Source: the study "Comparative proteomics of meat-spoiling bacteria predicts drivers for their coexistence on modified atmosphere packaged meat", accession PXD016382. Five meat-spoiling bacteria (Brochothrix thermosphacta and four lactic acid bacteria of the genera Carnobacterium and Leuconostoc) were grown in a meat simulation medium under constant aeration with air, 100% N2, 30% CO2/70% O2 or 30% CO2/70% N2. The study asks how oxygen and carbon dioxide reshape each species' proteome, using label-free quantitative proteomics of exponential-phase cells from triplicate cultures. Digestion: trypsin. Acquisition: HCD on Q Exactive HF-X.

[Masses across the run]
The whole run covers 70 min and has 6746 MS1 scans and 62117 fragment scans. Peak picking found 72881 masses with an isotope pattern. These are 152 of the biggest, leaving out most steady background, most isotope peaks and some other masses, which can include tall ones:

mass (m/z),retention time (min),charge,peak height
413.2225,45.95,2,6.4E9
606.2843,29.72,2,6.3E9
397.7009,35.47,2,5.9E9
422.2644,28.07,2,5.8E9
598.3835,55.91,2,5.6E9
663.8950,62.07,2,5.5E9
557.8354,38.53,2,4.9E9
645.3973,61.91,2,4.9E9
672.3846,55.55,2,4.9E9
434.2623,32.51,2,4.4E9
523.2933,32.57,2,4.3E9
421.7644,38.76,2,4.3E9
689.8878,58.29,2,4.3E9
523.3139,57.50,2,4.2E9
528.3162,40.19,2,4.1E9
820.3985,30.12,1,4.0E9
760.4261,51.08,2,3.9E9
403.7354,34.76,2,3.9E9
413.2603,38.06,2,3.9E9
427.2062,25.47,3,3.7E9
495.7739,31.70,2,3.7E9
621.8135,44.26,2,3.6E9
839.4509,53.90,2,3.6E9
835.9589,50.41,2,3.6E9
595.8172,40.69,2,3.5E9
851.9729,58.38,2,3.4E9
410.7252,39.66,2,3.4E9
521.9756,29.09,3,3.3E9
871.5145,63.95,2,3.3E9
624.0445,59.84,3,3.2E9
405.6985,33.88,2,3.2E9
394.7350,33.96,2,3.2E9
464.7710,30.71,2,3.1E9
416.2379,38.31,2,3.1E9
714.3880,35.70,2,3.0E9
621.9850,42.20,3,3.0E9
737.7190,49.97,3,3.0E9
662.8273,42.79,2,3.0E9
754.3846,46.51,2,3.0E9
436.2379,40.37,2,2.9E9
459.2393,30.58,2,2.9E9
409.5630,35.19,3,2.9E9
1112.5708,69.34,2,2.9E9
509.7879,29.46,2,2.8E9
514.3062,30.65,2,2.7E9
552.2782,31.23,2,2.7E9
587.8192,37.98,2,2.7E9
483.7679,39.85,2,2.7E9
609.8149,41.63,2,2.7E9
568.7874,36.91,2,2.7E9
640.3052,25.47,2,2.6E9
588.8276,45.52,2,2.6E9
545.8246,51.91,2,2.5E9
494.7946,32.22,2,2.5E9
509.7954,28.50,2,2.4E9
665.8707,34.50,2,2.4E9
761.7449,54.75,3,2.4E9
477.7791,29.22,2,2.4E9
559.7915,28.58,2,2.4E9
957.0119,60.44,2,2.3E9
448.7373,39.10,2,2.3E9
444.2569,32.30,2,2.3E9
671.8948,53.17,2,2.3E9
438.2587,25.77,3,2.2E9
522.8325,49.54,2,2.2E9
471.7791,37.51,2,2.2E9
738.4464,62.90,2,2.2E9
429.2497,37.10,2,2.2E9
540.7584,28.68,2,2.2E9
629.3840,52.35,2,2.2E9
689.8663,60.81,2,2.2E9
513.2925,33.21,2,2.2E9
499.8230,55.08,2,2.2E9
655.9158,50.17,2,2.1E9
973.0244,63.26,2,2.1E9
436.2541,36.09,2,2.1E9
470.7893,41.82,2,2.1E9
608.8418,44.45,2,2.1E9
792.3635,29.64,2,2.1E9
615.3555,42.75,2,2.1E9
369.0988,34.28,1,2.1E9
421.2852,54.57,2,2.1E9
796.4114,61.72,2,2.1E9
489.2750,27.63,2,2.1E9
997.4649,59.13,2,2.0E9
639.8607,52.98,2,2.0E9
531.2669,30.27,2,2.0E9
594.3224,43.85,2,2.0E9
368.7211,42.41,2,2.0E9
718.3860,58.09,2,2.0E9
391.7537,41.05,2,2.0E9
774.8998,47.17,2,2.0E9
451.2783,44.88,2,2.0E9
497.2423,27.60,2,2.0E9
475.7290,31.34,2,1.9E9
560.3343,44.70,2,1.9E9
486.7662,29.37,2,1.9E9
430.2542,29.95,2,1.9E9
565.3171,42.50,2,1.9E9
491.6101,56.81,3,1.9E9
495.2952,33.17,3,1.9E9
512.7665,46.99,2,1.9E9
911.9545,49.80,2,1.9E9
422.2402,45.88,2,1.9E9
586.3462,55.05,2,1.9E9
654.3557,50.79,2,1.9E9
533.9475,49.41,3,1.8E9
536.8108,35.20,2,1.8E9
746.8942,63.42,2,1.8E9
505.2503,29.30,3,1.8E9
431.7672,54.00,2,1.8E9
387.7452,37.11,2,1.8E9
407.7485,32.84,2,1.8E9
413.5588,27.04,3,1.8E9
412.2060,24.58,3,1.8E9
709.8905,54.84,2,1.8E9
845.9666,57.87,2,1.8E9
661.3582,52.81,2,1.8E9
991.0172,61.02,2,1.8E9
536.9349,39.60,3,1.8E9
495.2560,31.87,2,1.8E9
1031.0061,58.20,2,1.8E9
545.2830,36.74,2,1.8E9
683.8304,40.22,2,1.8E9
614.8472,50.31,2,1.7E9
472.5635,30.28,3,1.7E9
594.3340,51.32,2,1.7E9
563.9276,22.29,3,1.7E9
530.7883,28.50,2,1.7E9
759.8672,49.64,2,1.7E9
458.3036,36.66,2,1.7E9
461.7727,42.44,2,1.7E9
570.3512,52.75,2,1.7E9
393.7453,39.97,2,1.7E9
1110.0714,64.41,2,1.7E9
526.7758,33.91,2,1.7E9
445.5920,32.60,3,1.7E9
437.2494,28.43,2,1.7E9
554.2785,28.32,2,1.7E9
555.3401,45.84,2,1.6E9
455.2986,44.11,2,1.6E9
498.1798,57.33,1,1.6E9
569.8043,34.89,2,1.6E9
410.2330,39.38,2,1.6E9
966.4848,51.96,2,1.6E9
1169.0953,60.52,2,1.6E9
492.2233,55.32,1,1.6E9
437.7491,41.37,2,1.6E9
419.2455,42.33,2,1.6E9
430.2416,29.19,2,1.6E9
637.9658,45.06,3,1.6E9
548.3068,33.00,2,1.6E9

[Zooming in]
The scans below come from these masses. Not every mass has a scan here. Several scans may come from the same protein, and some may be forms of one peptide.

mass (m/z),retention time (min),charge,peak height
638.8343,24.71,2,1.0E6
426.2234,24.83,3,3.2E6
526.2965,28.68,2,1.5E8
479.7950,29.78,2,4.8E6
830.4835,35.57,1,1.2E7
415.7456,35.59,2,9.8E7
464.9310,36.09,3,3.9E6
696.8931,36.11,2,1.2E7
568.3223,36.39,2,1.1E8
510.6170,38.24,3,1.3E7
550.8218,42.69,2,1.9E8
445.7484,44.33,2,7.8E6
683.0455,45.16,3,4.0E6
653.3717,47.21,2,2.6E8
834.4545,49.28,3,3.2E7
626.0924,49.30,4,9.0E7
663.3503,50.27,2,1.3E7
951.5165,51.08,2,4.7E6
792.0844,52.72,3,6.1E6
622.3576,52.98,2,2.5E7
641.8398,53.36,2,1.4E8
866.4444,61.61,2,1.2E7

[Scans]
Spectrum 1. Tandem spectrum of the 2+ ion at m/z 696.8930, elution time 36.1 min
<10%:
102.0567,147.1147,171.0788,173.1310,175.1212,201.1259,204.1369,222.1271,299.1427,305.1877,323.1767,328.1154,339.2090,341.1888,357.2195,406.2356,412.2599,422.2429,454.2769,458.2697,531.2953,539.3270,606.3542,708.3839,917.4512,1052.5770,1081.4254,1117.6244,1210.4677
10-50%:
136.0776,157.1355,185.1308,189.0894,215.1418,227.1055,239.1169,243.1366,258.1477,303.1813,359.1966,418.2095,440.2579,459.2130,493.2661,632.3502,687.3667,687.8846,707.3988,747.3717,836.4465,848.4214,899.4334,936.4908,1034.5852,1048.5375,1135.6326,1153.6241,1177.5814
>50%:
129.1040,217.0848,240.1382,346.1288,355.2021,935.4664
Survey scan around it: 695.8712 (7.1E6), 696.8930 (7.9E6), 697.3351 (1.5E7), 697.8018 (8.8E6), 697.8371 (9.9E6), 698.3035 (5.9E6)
Peaks accounted for:
mz,ion
147.1147,y1
204.1369,y2
305.1877,y3
406.2356,y4
493.2661,y5
606.3542,y6
707.3988,y7
836.4465,y8
1034.5852,y10
1135.6326,y11
258.1477,b2
359.1966,b3
458.2697,b4
129.1040,y1-H2O
1117.6244,y11-H2O
240.1382,b2-H2O
341.1888,b3-H2O
440.2579,b4-H2O
539.3270,b5-H2O
102.0567,a1
687.8846,prec-H2O^2
Call: EKTVVETLSTTGK
Reliability: high, 99%
Competing matches: none in contention
Protein: RND transporter (CKN69_05950, A0A5F0MF32)

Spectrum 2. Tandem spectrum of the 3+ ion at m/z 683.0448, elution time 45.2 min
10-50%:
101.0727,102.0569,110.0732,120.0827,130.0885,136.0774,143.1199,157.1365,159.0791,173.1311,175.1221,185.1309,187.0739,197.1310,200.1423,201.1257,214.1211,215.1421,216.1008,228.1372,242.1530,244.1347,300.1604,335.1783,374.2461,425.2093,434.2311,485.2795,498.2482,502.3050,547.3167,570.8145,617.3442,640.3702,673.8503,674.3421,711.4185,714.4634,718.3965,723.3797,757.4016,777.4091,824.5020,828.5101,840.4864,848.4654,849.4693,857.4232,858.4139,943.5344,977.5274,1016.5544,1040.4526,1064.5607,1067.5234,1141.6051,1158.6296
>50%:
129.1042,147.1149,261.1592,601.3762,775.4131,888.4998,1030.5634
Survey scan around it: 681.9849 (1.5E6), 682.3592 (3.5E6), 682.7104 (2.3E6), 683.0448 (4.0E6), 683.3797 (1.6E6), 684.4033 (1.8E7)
Peaks accounted for:
mz,ion
147.1149,y1
261.1592,y2
374.2461,y3
502.3050,y4
601.3762,y5
714.4634,y6
828.5101,y7
943.5344,y8
1030.5634,y9
1158.6296,y10
617.3442,b5
718.3965,b6
775.4131,b7
888.4998,b8
1016.5544,b9
723.3797,b13^2
129.1042,y1-H2O
130.0885,y1-NH3
244.1347,y2-NH3
485.2795,y4-NH3
1141.6051,y10-NH3
570.8145,y10-H2O^2
711.4185,b7-CH4SO
757.4016,b7-H2O
824.5020,b8-CH4SO
159.0791,internal-TG
200.1423,internal-NL-CO
216.1008,internal-QS
228.1372,internal-NL
242.1530,internal-IQ
101.0727,Q immonium
102.0569,E immonium
Call: KVM[+15.9949]IETGIQSDNLVQINK with an M+1 precursor
Reliability: high, 99%
Competing matches: none in contention
Protein: RND transporter (CKN69_05950, A0A5F0MF32)

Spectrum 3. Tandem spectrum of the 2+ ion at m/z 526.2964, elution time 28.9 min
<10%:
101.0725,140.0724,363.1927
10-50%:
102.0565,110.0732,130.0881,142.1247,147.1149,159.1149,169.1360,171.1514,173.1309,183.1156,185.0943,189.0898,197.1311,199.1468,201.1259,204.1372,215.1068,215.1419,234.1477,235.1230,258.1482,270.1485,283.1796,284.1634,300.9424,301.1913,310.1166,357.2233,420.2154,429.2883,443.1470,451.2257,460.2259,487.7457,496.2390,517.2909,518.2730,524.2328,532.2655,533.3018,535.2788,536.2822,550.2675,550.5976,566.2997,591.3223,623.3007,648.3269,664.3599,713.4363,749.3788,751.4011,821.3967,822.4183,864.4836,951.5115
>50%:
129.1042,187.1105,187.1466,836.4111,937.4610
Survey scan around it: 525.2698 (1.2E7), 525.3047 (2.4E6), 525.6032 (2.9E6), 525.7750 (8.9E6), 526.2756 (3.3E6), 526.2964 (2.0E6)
Peaks accounted for:
mz,ion
147.1149,y1
664.3599,y6
864.4836,y8
951.5115,y9
187.1105,b2
129.1042,y1-H2O
130.0881,y1-NH3
270.1485,b3-H2O
159.1149,a2
102.0565,E immonium
Call: VSTVSTTEVK with an M+1 precursor
Reliability: medium, 75%
Competing matches: none of these (very low, 25%)
Protein: RND transporter (CKN69_05950, A0A5F0MF32), if the peptide is right

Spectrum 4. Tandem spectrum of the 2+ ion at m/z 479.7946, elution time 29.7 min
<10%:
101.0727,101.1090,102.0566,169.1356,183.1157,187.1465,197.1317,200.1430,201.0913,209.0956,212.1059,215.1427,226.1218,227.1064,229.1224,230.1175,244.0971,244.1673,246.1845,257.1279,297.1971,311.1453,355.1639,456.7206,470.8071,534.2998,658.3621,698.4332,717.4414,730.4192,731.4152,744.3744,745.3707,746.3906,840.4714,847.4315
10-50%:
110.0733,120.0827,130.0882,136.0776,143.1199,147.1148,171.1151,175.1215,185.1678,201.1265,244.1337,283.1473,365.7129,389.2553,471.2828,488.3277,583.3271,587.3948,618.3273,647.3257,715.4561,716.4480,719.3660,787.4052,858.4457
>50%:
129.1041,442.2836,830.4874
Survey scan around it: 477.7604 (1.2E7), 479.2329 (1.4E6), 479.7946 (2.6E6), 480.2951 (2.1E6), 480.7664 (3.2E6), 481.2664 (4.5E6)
Peaks accounted for:
mz,ion
175.1215,y1
389.2553,y3
488.3277,y4
587.3948,y5
715.4561,y6
830.4874,y7
244.1337,b2
698.4332,y6-NH3
226.1218,b2-H2O
227.1064,b2-NH3
355.1639,b3-NH3
101.1090,a1
471.2828,prec-NH3^2
101.0727,Q immonium
Call: KDQVVTLR
Reliability: high, 99%
Competing matches: none in contention
Protein: RND transporter (CKN69_05950, A0A5F0MF32)

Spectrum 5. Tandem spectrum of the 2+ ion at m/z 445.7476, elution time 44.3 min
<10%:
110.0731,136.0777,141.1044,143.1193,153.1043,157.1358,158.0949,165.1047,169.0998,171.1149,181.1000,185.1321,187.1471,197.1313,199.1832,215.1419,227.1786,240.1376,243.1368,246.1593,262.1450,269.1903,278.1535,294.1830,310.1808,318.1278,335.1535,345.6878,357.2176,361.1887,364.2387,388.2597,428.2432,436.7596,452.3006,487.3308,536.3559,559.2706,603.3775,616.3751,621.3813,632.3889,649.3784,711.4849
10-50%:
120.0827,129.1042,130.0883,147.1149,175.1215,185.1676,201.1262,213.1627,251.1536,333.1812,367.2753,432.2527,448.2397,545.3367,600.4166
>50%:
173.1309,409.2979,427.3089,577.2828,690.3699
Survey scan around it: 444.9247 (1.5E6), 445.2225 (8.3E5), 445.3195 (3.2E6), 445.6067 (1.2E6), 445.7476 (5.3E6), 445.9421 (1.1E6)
Peaks accounted for:
mz,ion
175.1215,y1
335.1535,y2
448.2397,y3
577.2828,y4
690.3699,y5
345.6878,y5^2
201.1262,b2
158.0949,y1-NH3
318.1278,y2-NH3
559.2706,y4-H2O
173.1309,a2
Call: SLIELC[+57.0215]R
Reliability: high, 99%
Competing matches: none in contention
Protein: TetR family transcriptional regulator (CKN69_12295, A0A5F0MCU6)
Probable second peptide in the scan: IHLVGTPAIVADK (3+), giving y1 147.1149, b2 251.1536, y2 262.1450, y3 333.1812, b3 364.2387, y4 432.2527, y5 545.3367, y6 616.3751, b6 621.3813

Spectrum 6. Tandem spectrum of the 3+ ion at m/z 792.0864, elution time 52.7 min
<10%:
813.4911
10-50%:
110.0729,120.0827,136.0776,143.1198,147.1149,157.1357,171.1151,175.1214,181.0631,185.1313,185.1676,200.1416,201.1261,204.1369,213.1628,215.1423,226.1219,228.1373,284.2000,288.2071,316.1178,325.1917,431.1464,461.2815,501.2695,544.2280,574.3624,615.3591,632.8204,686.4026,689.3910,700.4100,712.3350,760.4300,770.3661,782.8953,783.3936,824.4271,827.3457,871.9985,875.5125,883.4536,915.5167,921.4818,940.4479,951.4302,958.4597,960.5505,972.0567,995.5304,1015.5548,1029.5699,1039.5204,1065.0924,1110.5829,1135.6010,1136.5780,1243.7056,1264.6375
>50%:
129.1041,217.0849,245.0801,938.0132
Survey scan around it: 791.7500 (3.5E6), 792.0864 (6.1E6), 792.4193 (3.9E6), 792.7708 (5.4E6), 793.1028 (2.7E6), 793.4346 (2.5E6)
Peaks accounted for:
mz,ion
147.1149,y1
461.2815,y4
574.3624,y5
689.3910,y6
760.4300,y7
960.5505,y9
1243.7056,y12
686.4026,y13^2
871.9985,y17^2
915.5167,y18^2
972.0567,y19^2
1029.5699,y20^2
1065.0924,y21^2
245.0801,b2
316.1178,b3
431.1464,b4
544.2280,b5
129.1041,y1-H2O
217.0849,a2
Call: DEADLSAQTAKPSVSLADLSNLK with an M+1 precursor
Reliability: high, 99%
Competing matches: none in contention
Protein: RND transporter (CKN69_05950, A0A5F0MF32)

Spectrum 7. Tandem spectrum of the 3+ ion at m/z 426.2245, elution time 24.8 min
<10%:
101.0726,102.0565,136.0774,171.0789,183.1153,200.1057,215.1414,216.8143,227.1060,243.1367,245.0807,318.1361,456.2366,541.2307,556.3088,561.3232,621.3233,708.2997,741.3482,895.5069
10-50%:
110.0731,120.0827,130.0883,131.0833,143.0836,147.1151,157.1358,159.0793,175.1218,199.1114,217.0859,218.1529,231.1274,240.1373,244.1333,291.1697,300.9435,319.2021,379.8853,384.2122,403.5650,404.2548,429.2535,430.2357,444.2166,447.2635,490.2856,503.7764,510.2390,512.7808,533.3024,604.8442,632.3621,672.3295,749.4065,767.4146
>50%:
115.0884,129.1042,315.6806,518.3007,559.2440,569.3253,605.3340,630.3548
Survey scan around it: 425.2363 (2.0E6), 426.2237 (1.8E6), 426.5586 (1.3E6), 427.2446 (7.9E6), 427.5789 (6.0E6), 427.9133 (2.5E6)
Peaks accounted for:
mz,ion
147.1151,y1
218.1529,y2
319.2021,y3
447.2635,y4
518.3007,y5
605.3340,y6
244.1333,b2
444.2166,b4
559.2440,b5
672.3295,b6
129.1042,y1-H2O
130.0883,y1-NH3
429.2535,y4-H2O
430.2357,y4-NH3
227.1060,b2-NH3
541.2307,b5-H2O
741.3482,b7-H2O
101.0726,Q immonium
102.0565,E immonium
Call: KDEADLSAQTAK
Reliability: high, 99%
Competing matches: none in contention
Protein: RND transporter (CKN69_05950, A0A5F0MF32)

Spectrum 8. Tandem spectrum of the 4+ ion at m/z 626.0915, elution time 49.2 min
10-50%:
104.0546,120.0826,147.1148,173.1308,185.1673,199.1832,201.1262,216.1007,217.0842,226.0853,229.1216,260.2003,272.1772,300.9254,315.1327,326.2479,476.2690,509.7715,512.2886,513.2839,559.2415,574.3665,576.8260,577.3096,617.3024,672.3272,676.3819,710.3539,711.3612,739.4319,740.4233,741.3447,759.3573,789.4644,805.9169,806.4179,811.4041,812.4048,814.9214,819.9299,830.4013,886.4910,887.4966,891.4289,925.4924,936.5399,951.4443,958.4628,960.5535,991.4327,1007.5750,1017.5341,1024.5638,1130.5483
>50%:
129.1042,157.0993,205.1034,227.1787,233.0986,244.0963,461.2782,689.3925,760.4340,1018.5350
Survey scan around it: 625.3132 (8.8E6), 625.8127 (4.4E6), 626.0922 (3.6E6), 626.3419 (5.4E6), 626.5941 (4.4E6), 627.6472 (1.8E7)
Compared with scan 7, this peptide measures about 1224.69 Da heavier. Shared peaks include scan 7's b5, b6 and y1.
Peaks accounted for:
mz,ion
147.1148,y1
260.2003,y2
461.2782,y4
574.3665,y5
689.3925,y6
760.4340,y7
960.5535,y9
559.2415,b5
672.3272,b6
759.3573,b7
830.4013,b8
958.4628,b9
1130.5483,b11
814.9214,b16^2
129.1042,y1-H2O
741.3447,b7-H2O
805.9169,b16-H2O^2
806.4179,b16-H2O^2 13C
Call: KDEADLSAQTAKPSVSLADLSNLK
Reliability: high, 99%
Competing matches: none in contention
Protein: RND transporter (CKN69_05950, A0A5F0MF32)

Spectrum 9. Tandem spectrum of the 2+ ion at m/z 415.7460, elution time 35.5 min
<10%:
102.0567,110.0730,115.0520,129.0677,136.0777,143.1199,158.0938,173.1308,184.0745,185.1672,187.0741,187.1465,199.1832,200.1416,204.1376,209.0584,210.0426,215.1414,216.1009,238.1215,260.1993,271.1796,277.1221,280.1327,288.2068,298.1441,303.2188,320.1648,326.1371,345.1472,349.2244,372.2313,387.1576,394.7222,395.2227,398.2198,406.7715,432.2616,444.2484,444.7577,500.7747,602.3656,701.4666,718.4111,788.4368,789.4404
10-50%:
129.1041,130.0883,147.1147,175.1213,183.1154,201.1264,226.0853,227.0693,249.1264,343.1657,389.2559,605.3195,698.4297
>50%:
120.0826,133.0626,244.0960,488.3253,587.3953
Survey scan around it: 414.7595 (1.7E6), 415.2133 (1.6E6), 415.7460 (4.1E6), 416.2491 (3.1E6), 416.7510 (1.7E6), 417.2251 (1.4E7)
Against scan 4, the neutral mass is about 128.10 Da lighter. The peaks in common include that scan's y1, y3, y4 and y5.
Peaks accounted for:
mz,ion
175.1213,y1
288.2068,y2
389.2559,y3
488.3253,y4
587.3953,y5
244.0960,b2
343.1657,b3
158.0938,y1-NH3
271.1796,y2-NH3
372.2313,y3-NH3
698.4297,y6-NH3
349.2244,y6-H2O^2
226.0853,b2-H2O
227.0693,b2-NH3
326.1371,b3-NH3
216.1009,a2
173.1308,internal-VT-CO
183.1154,internal-VT-H2O
187.1465,internal-TL-CO
201.1264,internal-VT
215.1414,internal-TL
Call: DQVVTLR
Reliability: high, 98%
Competing matches: none in contention
Protein: RND transporter (CKN69_05950, A0A5F0MF32)

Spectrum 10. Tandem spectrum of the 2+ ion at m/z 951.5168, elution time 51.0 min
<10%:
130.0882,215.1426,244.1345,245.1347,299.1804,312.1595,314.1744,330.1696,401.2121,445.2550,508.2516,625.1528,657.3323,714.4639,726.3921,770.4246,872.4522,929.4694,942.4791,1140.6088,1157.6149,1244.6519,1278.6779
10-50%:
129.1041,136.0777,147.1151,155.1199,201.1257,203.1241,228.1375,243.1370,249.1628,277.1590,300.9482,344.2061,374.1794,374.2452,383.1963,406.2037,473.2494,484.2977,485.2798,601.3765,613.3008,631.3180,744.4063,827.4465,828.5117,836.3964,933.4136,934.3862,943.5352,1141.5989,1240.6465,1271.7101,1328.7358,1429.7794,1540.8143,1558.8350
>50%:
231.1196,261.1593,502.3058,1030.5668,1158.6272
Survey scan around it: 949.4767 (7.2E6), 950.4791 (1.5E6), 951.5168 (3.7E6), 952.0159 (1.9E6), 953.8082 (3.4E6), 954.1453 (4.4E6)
Peaks accounted for:
mz,ion
147.1151,y1
261.1593,y2
374.2452,y3
502.3058,y4
601.3765,y5
714.4639,y6
828.5117,y7
943.5352,y8
1030.5668,y9
1158.6272,y10
1271.7101,y11
1328.7358,y12
1429.7794,y13
1558.8350,y14
231.1196,b2
344.2061,b3
473.2494,b4
631.3180,b6
744.4063,b7
129.1041,y1-H2O
130.0882,y1-NH3
244.1345,y2-NH3
484.2977,y4-H2O
485.2798,y4-NH3
1140.6088,y10-H2O
1141.5989,y10-NH3
1540.8143,y14-H2O
726.3921,b7-H2O
942.4791,b9-NH3
203.1241,a2
445.2550,a4
215.1426,internal-IE-CO
228.1375,internal-NL
243.1370,internal-IE
245.1347,internal-MI
374.1794,internal-MIE
401.2121,internal-IETG
Call: VMIETGIQSDNLVQINK
Reliability: high, 99%
Competing matches: none in contention
Protein: RND transporter (CKN69_05950, A0A5F0MF32)

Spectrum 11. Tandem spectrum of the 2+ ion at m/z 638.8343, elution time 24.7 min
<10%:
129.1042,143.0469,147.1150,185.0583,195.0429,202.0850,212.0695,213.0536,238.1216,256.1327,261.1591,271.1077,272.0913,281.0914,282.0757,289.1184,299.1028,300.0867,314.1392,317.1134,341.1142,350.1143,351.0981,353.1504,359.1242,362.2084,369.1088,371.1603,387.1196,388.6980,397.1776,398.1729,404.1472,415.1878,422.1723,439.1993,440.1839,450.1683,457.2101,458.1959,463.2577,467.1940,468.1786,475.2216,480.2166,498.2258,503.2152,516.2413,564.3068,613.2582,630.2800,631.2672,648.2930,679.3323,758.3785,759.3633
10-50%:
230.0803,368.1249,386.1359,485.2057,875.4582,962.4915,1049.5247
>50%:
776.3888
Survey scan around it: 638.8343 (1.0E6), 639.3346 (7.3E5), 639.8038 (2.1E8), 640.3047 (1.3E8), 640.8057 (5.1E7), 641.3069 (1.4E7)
Peaks accounted for:
mz,ion
147.1150,y1
759.3633,b7
Call: KDEADLSAQTAK
Reliability: very low, 25%
Competing matches: none of these (medium, 75%)
Protein: RND transporter (CKN69_05950, A0A5F0MF32), if the peptide is right

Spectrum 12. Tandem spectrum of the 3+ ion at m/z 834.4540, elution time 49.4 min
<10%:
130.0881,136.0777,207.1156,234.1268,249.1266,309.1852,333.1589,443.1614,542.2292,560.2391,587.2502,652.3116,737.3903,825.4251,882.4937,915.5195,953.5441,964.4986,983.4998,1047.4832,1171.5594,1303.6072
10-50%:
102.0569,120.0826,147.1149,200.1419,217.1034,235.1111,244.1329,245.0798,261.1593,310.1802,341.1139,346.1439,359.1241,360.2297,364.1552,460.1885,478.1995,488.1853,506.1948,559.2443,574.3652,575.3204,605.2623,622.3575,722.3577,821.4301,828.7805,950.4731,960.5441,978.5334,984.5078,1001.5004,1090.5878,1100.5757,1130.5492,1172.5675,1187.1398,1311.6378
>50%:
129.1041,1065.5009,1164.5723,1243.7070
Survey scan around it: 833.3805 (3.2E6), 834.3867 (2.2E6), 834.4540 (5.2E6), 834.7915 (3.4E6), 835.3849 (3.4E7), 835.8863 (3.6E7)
The same neutral mass as scan 8, in a different charge state and at about the same time. Shared peaks include that scan's b5, b11, y1, y5 and y9.
Peaks accounted for:
mz,ion
147.1149,y1
574.3652,y5
960.5441,y9
1243.7070,y12
622.3575,y12^2
915.5195,y18^2
244.1329,b2
559.2443,b5
1130.5492,b11
964.4986,b19^2
129.1041,y1-H2O
130.0881,y1-NH3
828.7805,prec-NH3^3
102.0569,E immonium
Call: KDEADLSAQTAKPSVSLADLSNLK
Reliability: fairly high, 90%
Competing matches: none in contention
Protein: RND transporter (CKN69_05950, A0A5F0MF32)
Probable second peptide in the scan: EDNFVDEVM[+15.9949]SQVNK (2+), giving b2 245.0798, y2 261.1593, b3 359.1241, y3 360.2297, b4 506.1948, y5 575.3204, b5 605.2623, y6 722.3577, y7 821.4301, y8 950.4731, y9 1065.5009, y10 1164.5723, y11 1311.6378

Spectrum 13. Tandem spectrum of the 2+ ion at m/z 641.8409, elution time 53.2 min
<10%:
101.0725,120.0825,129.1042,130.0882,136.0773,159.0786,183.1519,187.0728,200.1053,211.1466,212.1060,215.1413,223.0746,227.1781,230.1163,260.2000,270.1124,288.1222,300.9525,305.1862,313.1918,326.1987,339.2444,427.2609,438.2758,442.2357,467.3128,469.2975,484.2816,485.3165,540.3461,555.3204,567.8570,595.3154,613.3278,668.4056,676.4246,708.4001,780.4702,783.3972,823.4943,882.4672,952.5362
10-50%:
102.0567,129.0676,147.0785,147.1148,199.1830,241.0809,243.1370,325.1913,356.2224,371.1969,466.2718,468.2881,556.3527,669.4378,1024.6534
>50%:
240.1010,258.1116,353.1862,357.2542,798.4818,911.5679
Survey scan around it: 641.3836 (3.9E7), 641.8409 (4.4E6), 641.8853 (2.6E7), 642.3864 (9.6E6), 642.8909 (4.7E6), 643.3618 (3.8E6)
Peaks accounted for:
mz,ion
147.1148,y1
305.1862,y3
783.3972,y7
882.4672,y8
187.0728,b2
288.1222,b3
129.1042,y1-H2O
130.0882,y1-NH3
270.1124,b3-H2O
159.0786,a2
136.0773,Y immonium
Call: DATLVSYLDGTK
Reliability: fairly high, 90%
Competing matches: none in contention
Protein: RND transporter (CKN69_05950, A0A5F0MF32)
Probable second peptide in the scan: EQLLELAQPLK (2+), giving b2 258.1116, y2 260.2000, y3 357.2542, b3 371.1969, b4 484.2816, y4 485.3165, y5 556.3527, b5 613.3278, y6 669.4378, y7 798.4818, y8 911.5679, y9 1024.6534

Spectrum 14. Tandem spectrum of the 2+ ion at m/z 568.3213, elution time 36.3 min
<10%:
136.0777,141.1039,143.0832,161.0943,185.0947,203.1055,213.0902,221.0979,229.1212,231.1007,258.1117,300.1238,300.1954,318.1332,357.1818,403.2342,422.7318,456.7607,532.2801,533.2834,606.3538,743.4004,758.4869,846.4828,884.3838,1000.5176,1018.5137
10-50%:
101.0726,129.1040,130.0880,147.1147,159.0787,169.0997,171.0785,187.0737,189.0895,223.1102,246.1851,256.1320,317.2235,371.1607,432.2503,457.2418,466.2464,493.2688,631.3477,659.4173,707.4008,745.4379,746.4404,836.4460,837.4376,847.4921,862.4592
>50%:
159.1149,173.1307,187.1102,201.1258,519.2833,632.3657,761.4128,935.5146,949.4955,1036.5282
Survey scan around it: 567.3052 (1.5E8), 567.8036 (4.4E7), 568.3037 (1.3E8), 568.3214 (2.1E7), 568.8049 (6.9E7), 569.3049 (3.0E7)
Compared with scan 1, the neutral mass is about 257.14 Da lighter. Shared peaks include that scan's y1, y5, y6, y7 and y8. Moved by the same mass: scan 1's b4 to 201.1258 (b2 here).
Peaks accounted for:
mz,ion
147.1147,y1
493.2688,y5
606.3538,y6
707.4008,y7
836.4460,y8
935.5146,y9
201.1258,b2
300.1954,b3
129.1040,y1-H2O
130.0880,y1-NH3
187.1102,y2-NH3
173.1307,a2
Call: TVVETLSTTGK
Reliability: high, 99%
Competing matches: none in contention
Protein: RND transporter (CKN69_05950, A0A5F0MF32)
Probable second peptide in the scan: VSSTELSDAVK (2+), giving y2 246.1851, y3 317.2235, y4 432.2503, y5 519.2833, y6 632.3657, y7 761.4128, y8 862.4592, y9 949.4955, y10 1036.5282

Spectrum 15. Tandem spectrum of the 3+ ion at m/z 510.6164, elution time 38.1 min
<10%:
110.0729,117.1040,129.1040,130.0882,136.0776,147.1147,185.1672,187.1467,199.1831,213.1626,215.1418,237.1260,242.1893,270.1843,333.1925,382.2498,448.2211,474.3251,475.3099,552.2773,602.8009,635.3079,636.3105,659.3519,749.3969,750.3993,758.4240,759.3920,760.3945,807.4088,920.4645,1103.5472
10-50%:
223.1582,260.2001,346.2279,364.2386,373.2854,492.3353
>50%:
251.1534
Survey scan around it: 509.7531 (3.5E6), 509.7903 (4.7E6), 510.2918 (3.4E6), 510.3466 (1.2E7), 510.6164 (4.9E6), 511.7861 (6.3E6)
Peaks accounted for:
mz,ion
333.1925,y3
448.2211,y4
1103.5472,y10
552.2773,y10^2
602.8009,y11^2
213.1626,b2
758.4240,y7-H2O
185.1672,a2
Call: VILTPDDSIKN[+0.9840]GTR
Reliability: fairly high, 85%
Competing matches: none of these (very low, 15%)
Protein: RND transporter (CKN69_05950, A0A5F0MF32)

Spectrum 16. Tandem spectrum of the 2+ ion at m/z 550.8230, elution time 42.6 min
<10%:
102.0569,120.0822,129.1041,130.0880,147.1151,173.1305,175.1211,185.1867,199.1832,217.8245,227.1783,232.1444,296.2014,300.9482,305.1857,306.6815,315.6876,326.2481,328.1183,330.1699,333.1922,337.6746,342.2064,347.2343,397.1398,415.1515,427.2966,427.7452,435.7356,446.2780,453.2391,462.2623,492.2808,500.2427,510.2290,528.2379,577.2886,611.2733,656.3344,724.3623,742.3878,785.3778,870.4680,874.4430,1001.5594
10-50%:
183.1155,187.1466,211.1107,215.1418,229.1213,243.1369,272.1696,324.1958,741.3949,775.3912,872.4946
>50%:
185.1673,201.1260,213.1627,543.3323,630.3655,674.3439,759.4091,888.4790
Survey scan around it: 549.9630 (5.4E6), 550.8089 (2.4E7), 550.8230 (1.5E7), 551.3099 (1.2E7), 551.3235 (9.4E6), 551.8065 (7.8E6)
Relative to scan 15, this peptide measures about 429.20 Da lighter. Shared peaks include that scan's b2. Moved by the same mass, divided by the ion's charge: that scan's y10 to 674.3439 (y6 here), y10^2 to 337.6746 (y6^2 here).
Peaks accounted for:
mz,ion
147.1151,y1
347.2343,y3
462.2623,y4
577.2886,y5
674.3439,y6
337.6746,y6^2
775.3912,y7
888.4790,y8
1001.5594,y9
213.1627,b2
326.2481,b3
427.2966,b4
129.1041,y1-H2O
130.0880,y1-NH3
656.3344,y6-H2O
870.4680,y8-H2O
435.7356,y8-H2O^2
492.2808,y9-H2O^2
185.1673,a2
328.1183,internal-PDD
415.1515,internal-PDDS
528.2379,internal-PDDSI
Call: VILTPDDSIK
Reliability: high, 99%
Competing matches: none in contention
Protein: RND transporter (CKN69_05950, A0A5F0MF32)
Probable second peptide in the scan: EVIESPLTGR (2+), giving y1 175.1211, b2 229.1213, y2 232.1444, y3 333.1922, b3 342.2064, y4 446.2780, y5 543.3323, y6 630.3655, y7 759.4091, y8 872.4946

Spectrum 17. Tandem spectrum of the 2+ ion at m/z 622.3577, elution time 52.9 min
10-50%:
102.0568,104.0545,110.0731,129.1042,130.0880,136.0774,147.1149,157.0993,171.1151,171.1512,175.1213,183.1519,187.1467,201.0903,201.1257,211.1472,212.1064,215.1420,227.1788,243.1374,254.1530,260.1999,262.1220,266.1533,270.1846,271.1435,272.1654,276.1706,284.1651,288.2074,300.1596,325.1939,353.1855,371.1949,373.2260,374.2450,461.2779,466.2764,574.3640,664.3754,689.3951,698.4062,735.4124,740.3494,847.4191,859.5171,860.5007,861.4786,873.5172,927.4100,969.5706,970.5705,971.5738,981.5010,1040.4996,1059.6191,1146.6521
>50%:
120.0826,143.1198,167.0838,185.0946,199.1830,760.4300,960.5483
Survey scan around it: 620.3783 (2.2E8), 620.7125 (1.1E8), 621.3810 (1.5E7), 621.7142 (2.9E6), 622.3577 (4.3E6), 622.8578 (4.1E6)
Against scan 8, this peptide measures about 1257.64 Da lighter. Recurring here: scan 8's y1, y2, y4, y5, y6, y7 and y9.
Peaks accounted for:
mz,ion
147.1149,y1
260.1999,y2
374.2450,y3
461.2779,y4
574.3640,y5
689.3951,y6
760.4300,y7
873.5172,y8
960.5483,y9
1059.6191,y10
1146.6521,y11
185.0946,b2
284.1651,b3
371.1949,b4
129.1042,y1-H2O
130.0880,y1-NH3
167.0838,b2-H2O
266.1533,b3-H2O
353.1855,b4-H2O
466.2764,b5-H2O
157.0993,a2
201.1257,internal-SL
254.1530,internal-SLA-H2O
272.1654,internal-SLA
300.1596,internal-LAD
Call: PSVSLADLSNLK
Reliability: high, 99%
Competing matches: none in contention
Protein: RND transporter (CKN69_05950, A0A5F0MF32)

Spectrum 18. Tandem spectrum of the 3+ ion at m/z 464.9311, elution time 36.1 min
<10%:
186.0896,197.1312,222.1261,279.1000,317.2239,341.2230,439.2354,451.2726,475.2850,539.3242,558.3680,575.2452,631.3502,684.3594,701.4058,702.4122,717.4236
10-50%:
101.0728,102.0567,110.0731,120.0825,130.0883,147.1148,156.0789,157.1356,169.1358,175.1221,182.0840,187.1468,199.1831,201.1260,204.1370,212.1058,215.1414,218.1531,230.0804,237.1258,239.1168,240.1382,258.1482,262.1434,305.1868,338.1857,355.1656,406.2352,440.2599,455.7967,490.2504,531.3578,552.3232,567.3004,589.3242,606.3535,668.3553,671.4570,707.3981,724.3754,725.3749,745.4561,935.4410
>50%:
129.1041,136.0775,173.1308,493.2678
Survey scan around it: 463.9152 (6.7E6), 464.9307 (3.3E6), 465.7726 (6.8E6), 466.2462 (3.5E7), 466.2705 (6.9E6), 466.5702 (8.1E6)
The same neutral mass as scan 1, in a different charge state and at about the same time. The peaks in common include that scan's b2, y1, y2, y3, y4, y5, y6 and y7.
Peaks accounted for:
mz,ion
147.1148,y1
204.1370,y2
305.1868,y3
406.2352,y4
493.2678,y5
606.3535,y6
707.3981,y7
258.1482,b2
129.1041,y1-H2O
130.0883,y1-NH3
589.3242,y6-NH3
240.1382,b2-H2O
440.2599,b4-H2O
539.3242,b5-H2O
102.0567,a1
Call: EKTVVETLSTTGK
Reliability: high, 99%
Competing matches: none in contention
Protein: RND transporter (CKN69_05950, A0A5F0MF32)
Probable second peptide in the scan: THTVQVGDTLYR (3+), giving y1 175.1221, b2 239.1168, y2 338.1857, b4 439.2354, y3 451.2726, y4 552.3232, y6 724.3754

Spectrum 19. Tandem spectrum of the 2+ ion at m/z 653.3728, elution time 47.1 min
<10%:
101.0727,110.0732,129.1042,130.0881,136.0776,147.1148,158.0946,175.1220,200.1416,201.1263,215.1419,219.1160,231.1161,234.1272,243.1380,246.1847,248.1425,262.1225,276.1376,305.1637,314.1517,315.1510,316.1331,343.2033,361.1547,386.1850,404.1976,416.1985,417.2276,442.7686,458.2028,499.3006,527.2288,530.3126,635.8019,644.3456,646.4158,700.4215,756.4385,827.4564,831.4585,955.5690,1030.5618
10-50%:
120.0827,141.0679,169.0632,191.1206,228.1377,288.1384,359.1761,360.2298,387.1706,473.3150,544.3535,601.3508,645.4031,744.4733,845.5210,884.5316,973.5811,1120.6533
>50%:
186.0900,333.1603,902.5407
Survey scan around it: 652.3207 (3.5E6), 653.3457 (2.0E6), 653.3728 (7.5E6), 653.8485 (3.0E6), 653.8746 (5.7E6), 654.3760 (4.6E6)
Peaks accounted for:
mz,ion
147.1148,y1
246.1847,y2
360.2298,y3
473.3150,y4
544.3535,y5
645.4031,y6
744.4733,y7
845.5210,y8
902.5407,y9
973.5811,y10
1120.6533,y11
186.0900,b2
333.1603,b3
404.1976,b4
129.1042,y1-H2O
130.0881,y1-NH3
343.2033,y3-NH3
884.5316,y9-H2O
442.7686,y9-H2O^2
955.5690,y10-H2O
169.0632,b2-NH3
315.1510,b3-H2O
316.1331,b3-NH3
386.1850,b4-H2O
387.1706,b4-NH3
158.0946,a2
305.1637,a3
191.1206,internal-FA-CO
200.1416,internal-LN-CO
201.1263,internal-TV
219.1160,internal-FA
228.1377,internal-LN
234.1272,internal-NF-CO
262.1225,internal-NF
120.0827,F immonium
Call: ANFAGTVTALNVK
Reliability: high, 99%
Competing matches: none in contention
Protein: RND transporter (CKN69_05950, A0A5F0MF32)
Probable second peptide in the scan: QFQAMVAIGANR (2+), giving y1 175.1220, b2 276.1376, y4 417.2276, y5 530.3126, y6 601.3508, y7 700.4215, y8 831.4585, y10 1030.5618

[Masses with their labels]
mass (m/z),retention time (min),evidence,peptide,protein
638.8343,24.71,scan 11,KDEADLSAQTAK (only a guess),"RND transporter (A0A5F0MF32), if the peptide is right"
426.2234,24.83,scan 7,KDEADLSAQTAK,RND transporter (A0A5F0MF32)
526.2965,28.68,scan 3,VSTVSTTEVK with an M+1 precursor (uncertain),"RND transporter (A0A5F0MF32), if the peptide is right"
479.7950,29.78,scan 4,KDQVVTLR,RND transporter (A0A5F0MF32)
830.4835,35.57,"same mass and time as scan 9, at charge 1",DQVVTLR,RND transporter (A0A5F0MF32)
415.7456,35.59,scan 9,DQVVTLR,RND transporter (A0A5F0MF32)
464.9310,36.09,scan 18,EKTVVETLSTTGK,RND transporter (A0A5F0MF32)
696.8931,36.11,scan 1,EKTVVETLSTTGK,RND transporter (A0A5F0MF32)
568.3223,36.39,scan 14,TVVETLSTTGK,RND transporter (A0A5F0MF32)
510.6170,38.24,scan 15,VILTPDDSIKN[+0.9840]GTR,RND transporter (A0A5F0MF32)
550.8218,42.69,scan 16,VILTPDDSIK,RND transporter (A0A5F0MF32)
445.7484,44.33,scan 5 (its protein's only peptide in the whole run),SLIELC[+57.0215]R,TetR family transcriptional regulator (A0A5F0MCU6) (rests on one peptide)
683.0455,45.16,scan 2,KVM[+15.9949]IETGIQSDNLVQINK with an M+1 precursor,RND transporter (A0A5F0MF32)
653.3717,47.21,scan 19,ANFAGTVTALNVK,RND transporter (A0A5F0MF32)
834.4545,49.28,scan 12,KDEADLSAQTAKPSVSLADLSNLK,RND transporter (A0A5F0MF32)
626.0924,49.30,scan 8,KDEADLSAQTAKPSVSLADLSNLK,RND transporter (A0A5F0MF32)
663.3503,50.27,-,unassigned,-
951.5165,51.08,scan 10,VMIETGIQSDNLVQINK,RND transporter (A0A5F0MF32)
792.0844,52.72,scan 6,DEADLSAQTAKPSVSLADLSNLK with an M+1 precursor,RND transporter (A0A5F0MF32)
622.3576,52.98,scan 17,PSVSLADLSNLK,RND transporter (A0A5F0MF32)
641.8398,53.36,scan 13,DATLVSYLDGTK,RND transporter (A0A5F0MF32)
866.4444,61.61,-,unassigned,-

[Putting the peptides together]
- Scans 1, 2, 4, 6, 7, 8, 9, 10, 12, 13, 14, 15, 16, 17, 18 and 19: 14 peptides of RND transporter (CKN69_05950, A0A5F0MF32). These scans cover residues 42-54, 83-94, 97-133, 148-155, 244-261 and 269-282 of its 286 residues. Scans 3 and 11 may belong here too.